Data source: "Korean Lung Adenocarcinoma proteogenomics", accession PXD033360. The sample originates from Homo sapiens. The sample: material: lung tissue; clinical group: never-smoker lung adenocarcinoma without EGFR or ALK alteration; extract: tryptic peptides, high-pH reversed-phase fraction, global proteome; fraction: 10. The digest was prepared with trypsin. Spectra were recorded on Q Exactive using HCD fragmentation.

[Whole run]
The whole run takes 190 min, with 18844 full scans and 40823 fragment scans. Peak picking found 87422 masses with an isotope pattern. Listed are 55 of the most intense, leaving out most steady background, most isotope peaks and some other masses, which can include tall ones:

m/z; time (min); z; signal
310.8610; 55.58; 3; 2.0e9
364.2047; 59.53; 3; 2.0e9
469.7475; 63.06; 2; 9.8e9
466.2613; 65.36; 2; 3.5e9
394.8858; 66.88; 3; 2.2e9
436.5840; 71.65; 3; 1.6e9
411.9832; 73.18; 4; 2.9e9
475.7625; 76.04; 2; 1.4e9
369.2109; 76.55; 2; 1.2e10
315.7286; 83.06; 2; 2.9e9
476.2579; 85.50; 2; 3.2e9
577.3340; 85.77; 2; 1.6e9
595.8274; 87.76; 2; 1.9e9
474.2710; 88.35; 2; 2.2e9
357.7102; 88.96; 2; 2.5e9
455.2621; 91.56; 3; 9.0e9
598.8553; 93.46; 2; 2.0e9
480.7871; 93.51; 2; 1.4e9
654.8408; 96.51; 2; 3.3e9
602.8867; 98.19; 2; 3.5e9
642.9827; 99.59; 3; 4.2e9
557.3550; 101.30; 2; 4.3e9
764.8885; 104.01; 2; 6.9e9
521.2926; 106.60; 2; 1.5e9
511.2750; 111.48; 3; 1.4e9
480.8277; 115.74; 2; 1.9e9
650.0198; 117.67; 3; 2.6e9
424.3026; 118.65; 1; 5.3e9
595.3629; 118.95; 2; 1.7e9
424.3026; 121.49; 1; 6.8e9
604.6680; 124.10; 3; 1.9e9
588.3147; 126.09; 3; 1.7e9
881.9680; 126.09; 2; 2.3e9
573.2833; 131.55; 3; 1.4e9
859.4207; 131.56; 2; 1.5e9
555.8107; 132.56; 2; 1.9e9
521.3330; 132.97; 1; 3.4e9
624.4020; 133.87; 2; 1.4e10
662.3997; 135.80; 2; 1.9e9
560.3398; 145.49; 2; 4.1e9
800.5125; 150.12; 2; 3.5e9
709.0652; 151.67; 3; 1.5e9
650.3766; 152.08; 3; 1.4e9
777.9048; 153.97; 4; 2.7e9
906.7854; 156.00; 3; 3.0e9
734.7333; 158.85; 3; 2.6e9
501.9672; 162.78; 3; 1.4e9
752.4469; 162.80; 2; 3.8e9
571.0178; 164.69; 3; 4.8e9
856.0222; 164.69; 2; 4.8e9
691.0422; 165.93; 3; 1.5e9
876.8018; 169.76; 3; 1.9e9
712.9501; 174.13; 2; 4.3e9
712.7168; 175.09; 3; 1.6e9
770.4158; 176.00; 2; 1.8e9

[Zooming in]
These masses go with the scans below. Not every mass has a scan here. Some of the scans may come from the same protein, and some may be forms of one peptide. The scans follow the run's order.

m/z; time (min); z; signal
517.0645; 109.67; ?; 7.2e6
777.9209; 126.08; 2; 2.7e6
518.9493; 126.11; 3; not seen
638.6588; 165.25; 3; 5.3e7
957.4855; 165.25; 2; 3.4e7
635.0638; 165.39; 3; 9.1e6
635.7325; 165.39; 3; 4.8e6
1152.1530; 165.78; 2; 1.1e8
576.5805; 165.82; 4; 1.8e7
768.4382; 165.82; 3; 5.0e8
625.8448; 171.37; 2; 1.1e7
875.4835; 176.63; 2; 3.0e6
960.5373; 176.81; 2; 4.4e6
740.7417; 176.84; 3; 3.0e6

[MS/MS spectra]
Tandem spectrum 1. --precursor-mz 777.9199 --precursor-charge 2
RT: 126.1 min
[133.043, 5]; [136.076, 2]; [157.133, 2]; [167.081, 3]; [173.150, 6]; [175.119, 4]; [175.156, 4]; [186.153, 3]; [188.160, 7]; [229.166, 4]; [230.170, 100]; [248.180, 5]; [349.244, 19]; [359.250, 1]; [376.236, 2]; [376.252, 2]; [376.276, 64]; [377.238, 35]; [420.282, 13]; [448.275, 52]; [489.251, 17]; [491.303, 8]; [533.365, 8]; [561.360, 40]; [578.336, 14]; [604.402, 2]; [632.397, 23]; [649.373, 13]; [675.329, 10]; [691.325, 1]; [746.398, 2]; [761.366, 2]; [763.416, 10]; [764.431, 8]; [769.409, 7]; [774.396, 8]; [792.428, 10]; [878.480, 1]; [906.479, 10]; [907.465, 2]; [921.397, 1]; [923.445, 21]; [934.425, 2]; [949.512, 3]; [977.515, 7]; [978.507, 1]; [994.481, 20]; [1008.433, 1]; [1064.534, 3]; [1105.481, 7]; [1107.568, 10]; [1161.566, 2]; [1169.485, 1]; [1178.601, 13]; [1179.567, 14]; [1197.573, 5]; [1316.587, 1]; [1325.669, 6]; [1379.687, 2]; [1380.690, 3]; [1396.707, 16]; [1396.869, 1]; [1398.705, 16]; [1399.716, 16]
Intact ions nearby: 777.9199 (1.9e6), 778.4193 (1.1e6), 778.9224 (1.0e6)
Assigned peaks: {"y1 +K[+229.1629]": 376.276, "y2 +D": 491.303, "y3 +S": 578.336, "y4 +A": 649.373, "y5 +N": 763.416, "y6 +C[+57.0215]": 923.445, "y7 +A": 994.481, "y8 +L": 1107.568, "y9 +A": 1178.601, "b1 +[+229.1629]-F": 377.238, "b2 +A": 448.275, "b3 +L": 561.360, "b4 +A": 632.397, "b5 +C[+57.0215]": 792.428, "b6 +N": 906.479, "b7 +A": 977.515, "b8 +S": 1064.534, "b9 +D": 1179.567, "y1-NH3": 359.250, "b9-H2O": 1161.566, "a1": 349.244, "a2": 420.282, "a3": 533.365, "a4": 604.402, "a5": 764.431, "a6": 878.480, "a7": 949.512, "precursor-NH3^2": 769.409, "immonium C(cam)": 133.043, "intact tag": 230.170}
Putative IDs:
  [+229.1629]-FALAC[+57.0215]NASDK[+229.1629] (0.99)

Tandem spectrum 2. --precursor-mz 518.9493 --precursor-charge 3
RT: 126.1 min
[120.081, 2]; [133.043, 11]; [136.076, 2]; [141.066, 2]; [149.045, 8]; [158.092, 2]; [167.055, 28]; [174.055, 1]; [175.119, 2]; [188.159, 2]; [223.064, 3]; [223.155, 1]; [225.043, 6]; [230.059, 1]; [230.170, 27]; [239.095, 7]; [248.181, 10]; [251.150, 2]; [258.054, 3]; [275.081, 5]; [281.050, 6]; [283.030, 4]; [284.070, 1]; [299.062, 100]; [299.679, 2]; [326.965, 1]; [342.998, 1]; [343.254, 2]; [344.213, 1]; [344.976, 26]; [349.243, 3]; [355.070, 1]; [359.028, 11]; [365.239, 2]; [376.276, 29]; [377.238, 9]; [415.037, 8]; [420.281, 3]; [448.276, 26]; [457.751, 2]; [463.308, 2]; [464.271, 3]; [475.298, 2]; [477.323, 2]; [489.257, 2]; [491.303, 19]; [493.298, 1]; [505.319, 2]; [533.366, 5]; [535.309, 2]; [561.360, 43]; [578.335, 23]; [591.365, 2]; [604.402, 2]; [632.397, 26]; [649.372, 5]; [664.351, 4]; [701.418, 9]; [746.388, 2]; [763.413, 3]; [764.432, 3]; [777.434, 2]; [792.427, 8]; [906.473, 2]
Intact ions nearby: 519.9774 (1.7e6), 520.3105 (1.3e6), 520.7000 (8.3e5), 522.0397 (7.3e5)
The same neutral mass as scan 1, in a different charge state and at about the same time. The peaks in common include scan 1's b4, b5, b6, y1, y2, y3, y4 and y5.
Assigned peaks: {"y1 +K[+229.1629]": 376.276, "y2 +D": 491.303, "y3 +S": 578.335, "y4 +A": 649.372, "y5 +N": 763.413, "b1 +[+229.1629]-F": 377.238, "b2 +A": 448.276, "b3 +L": 561.360, "b4 +A": 632.397, "b5 +C[+57.0215]": 792.427, "b6 +N": 906.473, "y5-NH3": 746.388, "a1": 349.243, "a2": 420.281, "a3": 533.366, "a4": 604.402, "a5": 764.432, "immonium F": 120.081, "immonium C(cam)": 133.043, "intact tag": 230.170}
Putative IDs:
  [+229.1629]-FALAC[+57.0215]NASDK[+229.1629] (0.99)

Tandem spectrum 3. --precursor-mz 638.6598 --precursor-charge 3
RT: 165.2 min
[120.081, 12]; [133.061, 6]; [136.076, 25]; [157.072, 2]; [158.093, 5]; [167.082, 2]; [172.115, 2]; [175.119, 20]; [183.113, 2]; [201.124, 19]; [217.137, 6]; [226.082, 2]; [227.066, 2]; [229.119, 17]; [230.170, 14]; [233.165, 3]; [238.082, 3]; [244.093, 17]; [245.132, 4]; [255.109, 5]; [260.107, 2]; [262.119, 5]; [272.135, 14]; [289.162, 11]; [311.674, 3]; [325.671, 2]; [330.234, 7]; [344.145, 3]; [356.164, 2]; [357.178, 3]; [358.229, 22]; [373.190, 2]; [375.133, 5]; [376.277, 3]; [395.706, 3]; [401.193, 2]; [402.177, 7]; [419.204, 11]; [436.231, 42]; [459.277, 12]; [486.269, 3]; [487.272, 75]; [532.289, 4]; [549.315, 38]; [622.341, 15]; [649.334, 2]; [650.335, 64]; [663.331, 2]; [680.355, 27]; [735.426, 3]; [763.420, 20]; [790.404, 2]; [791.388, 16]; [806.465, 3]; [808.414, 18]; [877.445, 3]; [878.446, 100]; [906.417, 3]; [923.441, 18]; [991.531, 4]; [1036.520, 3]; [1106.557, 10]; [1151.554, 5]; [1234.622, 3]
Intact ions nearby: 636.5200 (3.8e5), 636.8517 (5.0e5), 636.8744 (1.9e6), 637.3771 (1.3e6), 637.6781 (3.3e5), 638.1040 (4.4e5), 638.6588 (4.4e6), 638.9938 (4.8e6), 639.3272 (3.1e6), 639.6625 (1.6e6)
Assigned peaks: {"y1 +R": 175.119, "y2 +N": 289.162, "y3 +F": 436.231, "y4 +I": 549.315, "y5 +M": 680.355, "y6 +Q": 808.414, "y7 +D": 923.441, "y8 +I": 1036.520, "y9 +D": 1151.554, "b1 +[+229.1629]-Q": 358.229, "b2 +E": 487.272, "b3 +Y": 650.335, "b4 +L": 763.420, "b5 +D": 878.446, "b6 +I": 991.531, "b7 +D": 1106.557, "b8 +Q": 1234.622, "y1-NH3": 158.093, "y2-NH3": 272.135, "y3-NH3": 419.204, "y4-NH3": 532.289, "y5-NH3": 663.331, "y6-NH3": 791.388, "y7-NH3": 906.417, "a1": 330.234, "a2": 459.277, "a3": 622.341, "a4": 735.426, "int(LD-CO)": 201.124, "int(MI-CO)": 217.137, "int(LD)": 229.119, "int(DQ)": 244.093, "int(MI)": 245.132, "int(QM)": 260.107, "int(FN)": 262.119, "int(DID)": 344.145, "int(IDQ)": 357.178, "int(QMI)": 373.190, "int(DQM)": 375.133, "immonium F": 120.081, "immonium Y": 136.076, "intact tag": 230.170}
Putative IDs:
  [+229.1629]-QEYLDIDQMIFNR (0.99)

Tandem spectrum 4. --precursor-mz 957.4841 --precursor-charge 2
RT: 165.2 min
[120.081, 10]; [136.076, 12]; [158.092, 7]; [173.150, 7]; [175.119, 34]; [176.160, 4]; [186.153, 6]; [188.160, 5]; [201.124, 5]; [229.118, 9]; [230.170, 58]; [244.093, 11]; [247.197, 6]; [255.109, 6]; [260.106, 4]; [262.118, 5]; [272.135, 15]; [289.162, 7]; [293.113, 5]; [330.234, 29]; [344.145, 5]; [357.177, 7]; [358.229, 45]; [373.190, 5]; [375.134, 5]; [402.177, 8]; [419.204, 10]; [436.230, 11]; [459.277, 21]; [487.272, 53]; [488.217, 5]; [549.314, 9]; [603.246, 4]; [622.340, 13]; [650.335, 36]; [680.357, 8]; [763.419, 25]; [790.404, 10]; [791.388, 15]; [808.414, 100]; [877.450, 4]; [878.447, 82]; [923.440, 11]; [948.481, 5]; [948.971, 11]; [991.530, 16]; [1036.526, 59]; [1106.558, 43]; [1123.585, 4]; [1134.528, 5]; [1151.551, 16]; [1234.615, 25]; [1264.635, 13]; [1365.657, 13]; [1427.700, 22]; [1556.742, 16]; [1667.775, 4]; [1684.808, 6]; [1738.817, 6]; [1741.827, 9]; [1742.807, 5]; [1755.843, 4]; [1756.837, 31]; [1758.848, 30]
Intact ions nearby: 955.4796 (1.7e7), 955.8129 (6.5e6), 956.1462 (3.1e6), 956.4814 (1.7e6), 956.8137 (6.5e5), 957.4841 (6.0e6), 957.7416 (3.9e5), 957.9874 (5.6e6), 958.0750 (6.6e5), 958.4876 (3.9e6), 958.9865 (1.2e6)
Same neutral mass as scan 3, at another charge and at about the same time. Shared peaks include that scan's y2, y3, y4, y5, y6, y7, y8 and y9.
Assigned peaks: {"y1 +R": 175.119, "y2 +N": 289.162, "y3 +F": 436.230, "y4 +I": 549.314, "y5 +M": 680.357, "y6 +Q": 808.414, "y7 +D": 923.440, "y8 +I": 1036.526, "y9 +D": 1151.551, "y10 +L": 1264.635, "y11 +Y": 1427.700, "y12 +E": 1556.742, "b1 +[+229.1629]-Q": 358.229, "b2 +E": 487.272, "b3 +Y": 650.335, "b4 +L": 763.419, "b5 +D": 878.447, "b6 +I": 991.530, "b7 +D": 1106.558, "b8 +Q": 1234.615, "b9 +M": 1365.657, "y1-NH3": 158.092, "y2-NH3": 272.135, "y3-NH3": 419.204, "y6-NH3": 791.388, "y9-NH3": 1134.528, "a1": 330.234, "a2": 459.277, "a3": 622.340, "precursor-H2O^2": 948.481, "precursor-NH3^2": 948.971, "int(LD-CO)": 201.124, "int(LD)": 229.118, "int(DQ)": 244.093, "int(QM)": 260.106, "int(FN)": 262.118, "int(EY)": 293.113, "int(DID)": 344.145, "int(IDQ)": 357.177, "int(QMI)": 373.190, "int(DQM)": 375.134, "int(IDQM)": 488.217, "immonium F": 120.081, "immonium Y": 136.076, "intact tag": 230.170}
Putative IDs:
  [+229.1629]-QEYLDIDQMIFNR (0.99)

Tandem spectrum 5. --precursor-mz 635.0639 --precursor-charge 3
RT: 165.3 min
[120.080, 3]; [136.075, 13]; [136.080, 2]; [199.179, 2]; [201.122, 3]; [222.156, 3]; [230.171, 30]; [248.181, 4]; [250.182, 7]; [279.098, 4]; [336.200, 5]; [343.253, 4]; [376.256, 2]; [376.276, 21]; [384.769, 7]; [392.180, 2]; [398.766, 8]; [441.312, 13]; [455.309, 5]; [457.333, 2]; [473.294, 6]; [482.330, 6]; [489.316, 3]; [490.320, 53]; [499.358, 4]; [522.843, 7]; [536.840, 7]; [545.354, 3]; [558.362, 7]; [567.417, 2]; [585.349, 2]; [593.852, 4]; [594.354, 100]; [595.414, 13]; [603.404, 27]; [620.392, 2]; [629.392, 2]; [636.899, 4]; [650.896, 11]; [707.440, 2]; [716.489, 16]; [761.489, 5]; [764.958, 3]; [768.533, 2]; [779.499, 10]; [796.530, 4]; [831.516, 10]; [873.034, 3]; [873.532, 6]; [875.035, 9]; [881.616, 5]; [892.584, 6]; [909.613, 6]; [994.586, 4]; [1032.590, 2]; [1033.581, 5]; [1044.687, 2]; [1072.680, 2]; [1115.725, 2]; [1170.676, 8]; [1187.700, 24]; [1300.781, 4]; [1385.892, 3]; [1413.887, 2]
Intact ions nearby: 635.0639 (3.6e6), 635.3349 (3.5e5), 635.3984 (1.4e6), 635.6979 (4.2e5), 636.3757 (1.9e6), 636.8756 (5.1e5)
Assigned peaks: {"y1 +K[+229.1629]": 376.276, "y2 +N": 490.320, "y3 +I": 603.404, "y4 +L": 716.489, "y5 +D": 831.516, "y6 +Y": 994.586, "b1 +[+229.1629]-I": 343.253, "b2 +R": 499.358, "b2^2": 250.182, "b5 +LPS": 796.530, "b5^2": 398.766, "b6 +L": 909.613, "b6^2": 455.309, "b7 +Y": 1072.680, "b7^2": 536.840, "b8 +D": 1187.700, "b8^2": 594.354, "b9 +L": 1300.781, "b9^2": 650.896, "b10^2 +I": 707.440, "y2-NH3": 473.294, "b2-NH3": 482.330, "b3-NH3": 595.414, "b5-NH3": 779.499, "b6-NH3": 892.584, "b8-NH3": 1170.676, "b8-H2O^2": 585.349, "a5": 768.533, "a6": 881.616, "precursor-NH3^3": 629.392, "int(SL)": 201.122, "int(YD)": 279.098, "int(LYD)": 392.180, "immonium Y": 136.075, "intact tag": 230.171}
Putative IDs:
  [+229.1629]-IRLPSLYDLINK[+229.1629] (0.99)

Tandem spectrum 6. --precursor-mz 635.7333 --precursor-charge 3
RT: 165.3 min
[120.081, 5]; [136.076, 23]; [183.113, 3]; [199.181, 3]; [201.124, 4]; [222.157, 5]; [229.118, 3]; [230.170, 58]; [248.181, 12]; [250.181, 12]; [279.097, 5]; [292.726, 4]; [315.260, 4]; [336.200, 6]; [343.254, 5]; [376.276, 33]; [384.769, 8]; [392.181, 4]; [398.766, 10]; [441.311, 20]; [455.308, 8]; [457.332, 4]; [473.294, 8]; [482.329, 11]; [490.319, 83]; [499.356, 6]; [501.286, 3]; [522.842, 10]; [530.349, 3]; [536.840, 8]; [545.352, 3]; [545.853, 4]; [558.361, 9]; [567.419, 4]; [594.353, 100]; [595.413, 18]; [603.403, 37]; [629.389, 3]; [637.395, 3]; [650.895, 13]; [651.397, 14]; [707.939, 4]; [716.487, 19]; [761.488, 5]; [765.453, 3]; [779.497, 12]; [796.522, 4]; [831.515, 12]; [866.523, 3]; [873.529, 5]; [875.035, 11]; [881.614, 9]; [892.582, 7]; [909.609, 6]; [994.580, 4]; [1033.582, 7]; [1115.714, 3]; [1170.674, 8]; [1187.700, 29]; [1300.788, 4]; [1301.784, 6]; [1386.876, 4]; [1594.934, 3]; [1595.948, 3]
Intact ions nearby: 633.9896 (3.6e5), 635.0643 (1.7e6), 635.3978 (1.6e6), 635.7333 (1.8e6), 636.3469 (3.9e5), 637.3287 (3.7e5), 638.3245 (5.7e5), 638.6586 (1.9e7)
Assigned peaks: {"y1 +K[+229.1629]": 376.276, "y2 +N": 490.319, "y3 +I": 603.403, "y4 +L": 716.487, "y5 +D": 831.515, "y6 +Y": 994.580, "b1 +[+229.1629]-I": 343.254, "b2 +R": 499.356, "b2^2": 250.181, "b5 +LPS": 796.522, "b5^2": 398.766, "b6 +L": 909.609, "b6^2": 455.308, "b7^2 +Y": 536.840, "b8 +D": 1187.700, "b8^2": 594.353, "b9 +L": 1300.788, "b9^2": 650.895, "y2-NH3": 473.294, "b2-NH3": 482.329, "b3-NH3": 595.413, "b5-NH3": 779.497, "b6-NH3": 892.582, "b8-NH3": 1170.674, "a1": 315.260, "a6": 881.614, "precursor-NH3^3": 629.389, "int(SL-H2O)": 183.113, "int(SL)": 201.124, "int(DL)": 229.118, "int(YD)": 279.097, "int(LYD)": 392.181, "immonium Y": 136.076, "intact tag": 230.170, "b9^2 isotope": 651.397, "b9 isotope": 1301.784}
Putative IDs:
  [+229.1629]-IRLPSLYDLINK[+229.1629] via the M+2 peak (0.99)

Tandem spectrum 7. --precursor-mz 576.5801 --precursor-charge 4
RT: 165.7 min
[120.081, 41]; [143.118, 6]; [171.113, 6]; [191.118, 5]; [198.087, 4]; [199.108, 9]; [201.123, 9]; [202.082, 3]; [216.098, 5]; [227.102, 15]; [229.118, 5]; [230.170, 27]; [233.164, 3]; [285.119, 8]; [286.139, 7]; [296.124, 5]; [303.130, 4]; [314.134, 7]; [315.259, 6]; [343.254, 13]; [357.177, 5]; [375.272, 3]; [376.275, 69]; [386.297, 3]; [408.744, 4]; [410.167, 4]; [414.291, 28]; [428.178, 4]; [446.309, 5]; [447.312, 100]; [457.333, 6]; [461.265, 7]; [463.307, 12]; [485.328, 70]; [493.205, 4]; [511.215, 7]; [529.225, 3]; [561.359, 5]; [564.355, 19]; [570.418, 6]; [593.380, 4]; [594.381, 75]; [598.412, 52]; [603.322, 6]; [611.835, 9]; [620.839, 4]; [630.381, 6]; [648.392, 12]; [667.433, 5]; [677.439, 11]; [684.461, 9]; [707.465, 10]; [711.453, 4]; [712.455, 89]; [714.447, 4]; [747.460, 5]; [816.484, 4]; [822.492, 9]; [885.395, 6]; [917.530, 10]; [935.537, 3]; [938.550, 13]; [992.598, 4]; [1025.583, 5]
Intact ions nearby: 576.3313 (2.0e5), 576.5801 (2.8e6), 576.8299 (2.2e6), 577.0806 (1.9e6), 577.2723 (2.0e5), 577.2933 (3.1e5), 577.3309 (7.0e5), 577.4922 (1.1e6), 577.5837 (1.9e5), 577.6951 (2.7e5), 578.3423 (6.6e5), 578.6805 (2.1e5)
Assigned peaks: {"y1 +K[+229.1629]": 376.275, "y2 +A": 447.312, "y3 +F": 594.381, "y4 +I": 707.465, "y5 +D": 822.492, "y7 +GL": 992.598, "b1 +[+229.1629]-L": 343.254, "b2 +A": 414.291, "b3 +A": 485.328, "b4 +L": 598.412, "b5 +N": 712.455, "b7 +PE": 938.550, "b8 +S": 1025.583, "a1": 315.259, "a2": 386.297, "a3": 457.333, "a4": 570.418, "a5": 684.461, "int(GL-CO)": 143.118, "int(GL)": 171.113, "int(NT-H2O)": 198.087, "int(PE-CO)": 199.108, "int(LD-CO)": 201.123, "int(SN)": 202.082, "int(NT)": 216.098, "int(PE)": 227.102, "int(LD)": 229.118, "int(SNT-H2O)": 285.119, "int(GLD)": 286.139, "int(PES-H2O)": 296.124, "int(SNT)": 303.130, "int(PES)": 314.134, "int(AGLD)": 357.177, "int(NPES)": 428.178, "int(PESNT)": 529.225, "immonium F": 120.081, "intact tag": 230.170}
Putative IDs:
  [+229.1629]-LAALNPESNTAGLDIFAK[+229.1629] (0.99)

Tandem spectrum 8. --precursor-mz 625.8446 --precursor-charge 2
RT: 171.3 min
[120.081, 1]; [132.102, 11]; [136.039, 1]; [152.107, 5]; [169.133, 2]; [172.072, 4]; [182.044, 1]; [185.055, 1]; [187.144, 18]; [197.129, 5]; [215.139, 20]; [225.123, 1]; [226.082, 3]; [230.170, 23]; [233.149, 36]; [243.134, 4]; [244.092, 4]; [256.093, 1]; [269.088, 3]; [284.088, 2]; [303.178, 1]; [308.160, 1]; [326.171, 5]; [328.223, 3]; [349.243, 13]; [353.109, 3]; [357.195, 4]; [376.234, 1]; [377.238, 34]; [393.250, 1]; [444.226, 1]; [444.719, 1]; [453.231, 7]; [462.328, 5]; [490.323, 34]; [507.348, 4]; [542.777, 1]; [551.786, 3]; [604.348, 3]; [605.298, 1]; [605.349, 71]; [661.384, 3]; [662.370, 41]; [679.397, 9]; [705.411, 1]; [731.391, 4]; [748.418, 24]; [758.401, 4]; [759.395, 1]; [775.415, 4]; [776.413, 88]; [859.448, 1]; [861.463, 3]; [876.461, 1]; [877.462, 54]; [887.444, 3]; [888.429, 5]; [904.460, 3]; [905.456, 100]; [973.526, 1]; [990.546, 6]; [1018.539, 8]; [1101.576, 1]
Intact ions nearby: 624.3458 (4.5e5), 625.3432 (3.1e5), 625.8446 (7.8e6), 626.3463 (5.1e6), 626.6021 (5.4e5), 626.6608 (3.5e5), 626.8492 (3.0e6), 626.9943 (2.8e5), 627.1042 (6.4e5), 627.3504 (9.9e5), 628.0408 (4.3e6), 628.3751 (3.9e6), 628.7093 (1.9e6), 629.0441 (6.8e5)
Assigned peaks: {"y1 +L": 132.102, "y2 +T": 233.149, "b1 +[+229.1629]-F": 377.238, "b2 +L": 490.323, "b3 +D": 605.349, "b4 +G": 662.370, "b5 +N": 776.413, "b6 +E": 905.456, "b7 +L": 1018.539, "y2-H2O": 215.139, "y3-H2O": 328.223, "b5-H2O": 758.401, "b6-H2O": 887.444, "b6-NH3": 888.429, "b8-H2O": 1101.576, "a1": 349.243, "a2": 462.328, "a5": 748.418, "a6": 877.462, "a7": 990.546, "int(GN)": 172.072, "int(EL-H2O)": 225.123, "int(NE-H2O)": 226.082, "int(EL)": 243.134, "int(NE)": 244.092, "immonium F": 120.081, "intact tag": 230.170}
Putative IDs:
  [+229.1629]-FLDGNELTL (0.99)

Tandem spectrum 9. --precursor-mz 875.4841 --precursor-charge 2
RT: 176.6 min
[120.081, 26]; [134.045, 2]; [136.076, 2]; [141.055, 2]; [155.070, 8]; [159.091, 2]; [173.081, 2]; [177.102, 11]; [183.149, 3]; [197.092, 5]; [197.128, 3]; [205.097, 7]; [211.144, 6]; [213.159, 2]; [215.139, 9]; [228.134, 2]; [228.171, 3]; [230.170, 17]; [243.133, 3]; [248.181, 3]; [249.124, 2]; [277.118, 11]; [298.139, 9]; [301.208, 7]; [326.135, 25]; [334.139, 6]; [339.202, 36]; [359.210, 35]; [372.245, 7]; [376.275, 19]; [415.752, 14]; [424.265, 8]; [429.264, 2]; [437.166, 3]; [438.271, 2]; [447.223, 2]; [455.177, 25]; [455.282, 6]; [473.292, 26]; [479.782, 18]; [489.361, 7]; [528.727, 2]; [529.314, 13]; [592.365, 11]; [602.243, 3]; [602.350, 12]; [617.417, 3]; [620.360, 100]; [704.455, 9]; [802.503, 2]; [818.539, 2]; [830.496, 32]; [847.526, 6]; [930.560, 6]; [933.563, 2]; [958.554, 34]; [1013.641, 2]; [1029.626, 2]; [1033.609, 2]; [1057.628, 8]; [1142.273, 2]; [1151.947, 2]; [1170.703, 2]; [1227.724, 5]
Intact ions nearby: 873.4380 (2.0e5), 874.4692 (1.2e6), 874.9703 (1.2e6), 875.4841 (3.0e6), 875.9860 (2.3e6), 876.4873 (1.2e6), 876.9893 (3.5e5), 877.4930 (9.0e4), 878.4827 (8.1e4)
Assigned peaks: {"y1 +D": 134.045, "b1 +[+229.1629]-A": 301.208, "b2 +A": 372.245, "b3 +T": 473.292, "b4 +F": 620.360, "b6 +PL": 830.496, "b7 +Q": 958.554, "b8 +V": 1057.628, "b9 +L": 1170.703, "b10 +G": 1227.724, "b3-H2O": 455.282, "b4-H2O": 602.350, "a4": 592.365, "a6": 802.503, "a7": 930.560, "a8": 1029.626, "int(GF-CO)": 177.102, "int(PL-CO)": 183.149, "int(GF)": 205.097, "int(PL)": 211.144, "int(VL)": 213.159, "int(EI-CO)": 215.139, "int(QV)": 228.134, "int(EI)": 243.133, "int(TF)": 249.124, "int(FE)": 277.118, "int(GFE)": 334.139, "int(PLQ)": 339.202, "int(PLQV)": 438.271, "int(LGFE)": 447.223, "immonium F": 120.081, "intact tag": 230.170}
Putative IDs:
  [+229.1629]-AATFPLQVLGFEID (0.99)

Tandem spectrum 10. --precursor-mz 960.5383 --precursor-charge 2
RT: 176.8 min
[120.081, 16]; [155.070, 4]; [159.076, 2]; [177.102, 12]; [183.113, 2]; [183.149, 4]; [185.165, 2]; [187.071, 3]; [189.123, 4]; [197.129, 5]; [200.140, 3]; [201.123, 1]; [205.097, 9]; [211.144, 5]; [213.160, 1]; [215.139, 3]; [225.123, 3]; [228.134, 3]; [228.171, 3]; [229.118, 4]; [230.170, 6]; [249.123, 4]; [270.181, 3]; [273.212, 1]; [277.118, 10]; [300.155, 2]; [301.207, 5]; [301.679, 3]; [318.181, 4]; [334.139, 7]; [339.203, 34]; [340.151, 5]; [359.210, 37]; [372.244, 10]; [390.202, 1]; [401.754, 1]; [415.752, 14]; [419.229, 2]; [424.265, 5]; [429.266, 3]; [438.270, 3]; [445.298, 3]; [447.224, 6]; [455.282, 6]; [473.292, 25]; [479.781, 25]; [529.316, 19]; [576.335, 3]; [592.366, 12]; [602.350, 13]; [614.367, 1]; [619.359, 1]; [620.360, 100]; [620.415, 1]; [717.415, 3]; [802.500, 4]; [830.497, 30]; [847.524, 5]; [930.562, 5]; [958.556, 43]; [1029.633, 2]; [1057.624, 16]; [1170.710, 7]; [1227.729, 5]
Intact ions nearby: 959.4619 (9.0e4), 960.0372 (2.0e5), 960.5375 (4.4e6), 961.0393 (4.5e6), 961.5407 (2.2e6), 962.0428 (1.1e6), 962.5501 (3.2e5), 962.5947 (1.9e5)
Compared with scan 9, this peptide measures about 170.11 Da heavier. Shared peaks include that scan's b2, b3, b4, b6, b7, b8, b9 and b10.
Assigned peaks: {"y2 +AV": 189.123, "b1 +[+229.1629]-A": 301.207, "b2 +A": 372.244, "b3 +T": 473.292, "b4 +F": 620.360, "b5 +P": 717.415, "b6 +L": 830.497, "b7 +Q": 958.556, "b8 +V": 1057.624, "b9 +L": 1170.710, "b10 +G": 1227.729, "b3-H2O": 455.282, "b4-H2O": 602.350, "a1": 273.212, "a3": 445.298, "a4": 592.366, "a6": 802.500, "a7": 930.562, "a8": 1029.633, "int(DA-CO)": 159.076, "int(GF-CO)": 177.102, "int(PL-CO)": 183.149, "int(VL-CO)": 185.165, "int(DA)": 187.071, "int(QV-CO)": 200.140, "int(ID-CO)": 201.123, "int(GF)": 205.097, "int(PL)": 211.144, "int(VL)": 213.160, "int(QV)": 228.134, "int(ID)": 229.118, "int(TF)": 249.123, "int(VLG)": 270.181, "int(FE)": 277.118, "int(IDA)": 300.155, "int(LGF)": 318.181, "int(GFE)": 334.139, "int(PLQ)": 339.203, "int(FEI)": 390.202, "int(PLQV)": 438.270, "int(LGFE)": 447.224, "immonium F": 120.081, "intact tag": 230.170}
Putative IDs:
  [+229.1629]-AATFPLQVLGFEIDAV (0.99)

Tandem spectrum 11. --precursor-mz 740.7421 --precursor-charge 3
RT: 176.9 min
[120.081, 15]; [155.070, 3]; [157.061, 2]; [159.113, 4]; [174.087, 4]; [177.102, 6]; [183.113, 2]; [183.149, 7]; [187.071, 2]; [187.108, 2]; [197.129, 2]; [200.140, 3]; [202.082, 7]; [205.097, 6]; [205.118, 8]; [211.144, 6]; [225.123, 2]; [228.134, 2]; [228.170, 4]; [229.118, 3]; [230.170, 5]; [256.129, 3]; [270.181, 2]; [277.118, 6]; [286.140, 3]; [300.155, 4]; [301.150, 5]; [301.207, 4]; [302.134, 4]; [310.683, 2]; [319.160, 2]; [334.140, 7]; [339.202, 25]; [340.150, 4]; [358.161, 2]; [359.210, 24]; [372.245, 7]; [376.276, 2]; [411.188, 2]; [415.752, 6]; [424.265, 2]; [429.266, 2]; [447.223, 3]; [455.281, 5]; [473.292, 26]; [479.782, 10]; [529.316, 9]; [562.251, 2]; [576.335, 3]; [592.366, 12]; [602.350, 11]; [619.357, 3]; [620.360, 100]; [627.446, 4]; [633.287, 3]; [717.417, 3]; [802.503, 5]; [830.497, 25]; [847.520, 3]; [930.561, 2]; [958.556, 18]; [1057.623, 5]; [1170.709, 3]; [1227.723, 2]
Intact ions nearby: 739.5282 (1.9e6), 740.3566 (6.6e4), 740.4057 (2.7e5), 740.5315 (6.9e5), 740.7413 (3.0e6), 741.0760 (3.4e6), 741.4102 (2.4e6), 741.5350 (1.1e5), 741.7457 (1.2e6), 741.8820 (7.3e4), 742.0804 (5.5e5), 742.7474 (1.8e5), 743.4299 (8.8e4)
Compared with scan 10, the neutral mass is about 300.14 Da heavier. Shared peaks include scan 10's b3, b4, b5, b6, b7, b8, b9 and b10.
Assigned peaks: {"y2 +SV": 205.118, "y3 +N": 319.160, "b1 +[+229.1629]-A": 301.207, "b2 +A": 372.245, "b3 +T": 473.292, "b4 +F": 620.360, "b5 +P": 717.417, "b6 +L": 830.497, "b7 +Q": 958.556, "b8 +V": 1057.623, "b9 +L": 1170.709, "b10 +G": 1227.723, "y2-H2O": 187.108, "y3-H2O": 301.150, "y3-NH3": 302.134, "b3-H2O": 455.281, "b4-H2O": 602.350, "a4": 592.366, "a6": 802.503, "a7": 930.561, "int(NS-CO)": 174.087, "int(GF-CO)": 177.102, "int(PL-CO)": 183.149, "int(DA)": 187.071, "int(QV-CO)": 200.140, "int(NS)": 202.082, "int(GF)": 205.097, "int(PL)": 211.144, "int(QV)": 228.134, "int(ID)": 229.118, "int(VLG)": 270.181, "int(FE)": 277.118, "int(DAV)": 286.140, "int(IDA)": 300.155, "int(GFE)": 334.140, "int(PLQ)": 339.202, "int(EID-H2O)": 340.150, "int(EID)": 358.161, "int(LGFE)": 447.223, "immonium F": 120.081, "intact tag": 230.170}
Putative IDs:
  [+229.1629]-AATFPLQVLGFEIDAVNSV (0.99)

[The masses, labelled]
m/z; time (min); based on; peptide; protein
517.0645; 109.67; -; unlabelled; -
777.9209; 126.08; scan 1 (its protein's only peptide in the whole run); [+229.1629]-FALAC[+57.0215]NASDK[+229.1629]; RFC2 (rests on one peptide)
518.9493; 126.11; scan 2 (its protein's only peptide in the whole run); [+229.1629]-FALAC[+57.0215]NASDK[+229.1629]; RFC2 (rests on one peptide)
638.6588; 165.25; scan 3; [+229.1629]-QEYLDIDQMIFNR; AOC3
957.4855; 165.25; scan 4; [+229.1629]-QEYLDIDQMIFNR; AOC3
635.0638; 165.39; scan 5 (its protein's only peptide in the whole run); [+229.1629]-IRLPSLYDLINK[+229.1629]; SLC35B3 (rests on one peptide)
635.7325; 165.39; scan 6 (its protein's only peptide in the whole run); [+229.1629]-IRLPSLYDLINK[+229.1629] via the M+2 peak; SLC35B3 (rests on one peptide)
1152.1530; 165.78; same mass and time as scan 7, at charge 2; [+229.1629]-LAALNPESNTAGLDIFAK[+229.1629]; CLIC1
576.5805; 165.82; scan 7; [+229.1629]-LAALNPESNTAGLDIFAK[+229.1629]; CLIC1
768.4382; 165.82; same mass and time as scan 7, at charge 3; [+229.1629]-LAALNPESNTAGLDIFAK[+229.1629]; CLIC1
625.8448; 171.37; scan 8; [+229.1629]-FLDGNELTL; CLIC1
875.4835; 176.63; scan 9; [+229.1629]-AATFPLQVLGFEID; PDXK
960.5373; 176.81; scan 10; [+229.1629]-AATFPLQVLGFEIDAV; PDXK
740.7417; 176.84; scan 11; [+229.1629]-AATFPLQVLGFEIDAVNSV; PDXK

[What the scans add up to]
- Scans 7 and 8: 2 peptides of Chloride intracellular channel protein 1 (CLIC1, O00299). These scans cover residues 96-113 and 167-175 of its 241 residues.
- Scans 9, 10 and 11: 3 peptides of Pyridoxal kinase (PDXK, O00764). These scans cover residues 23-41 of its 312 residues.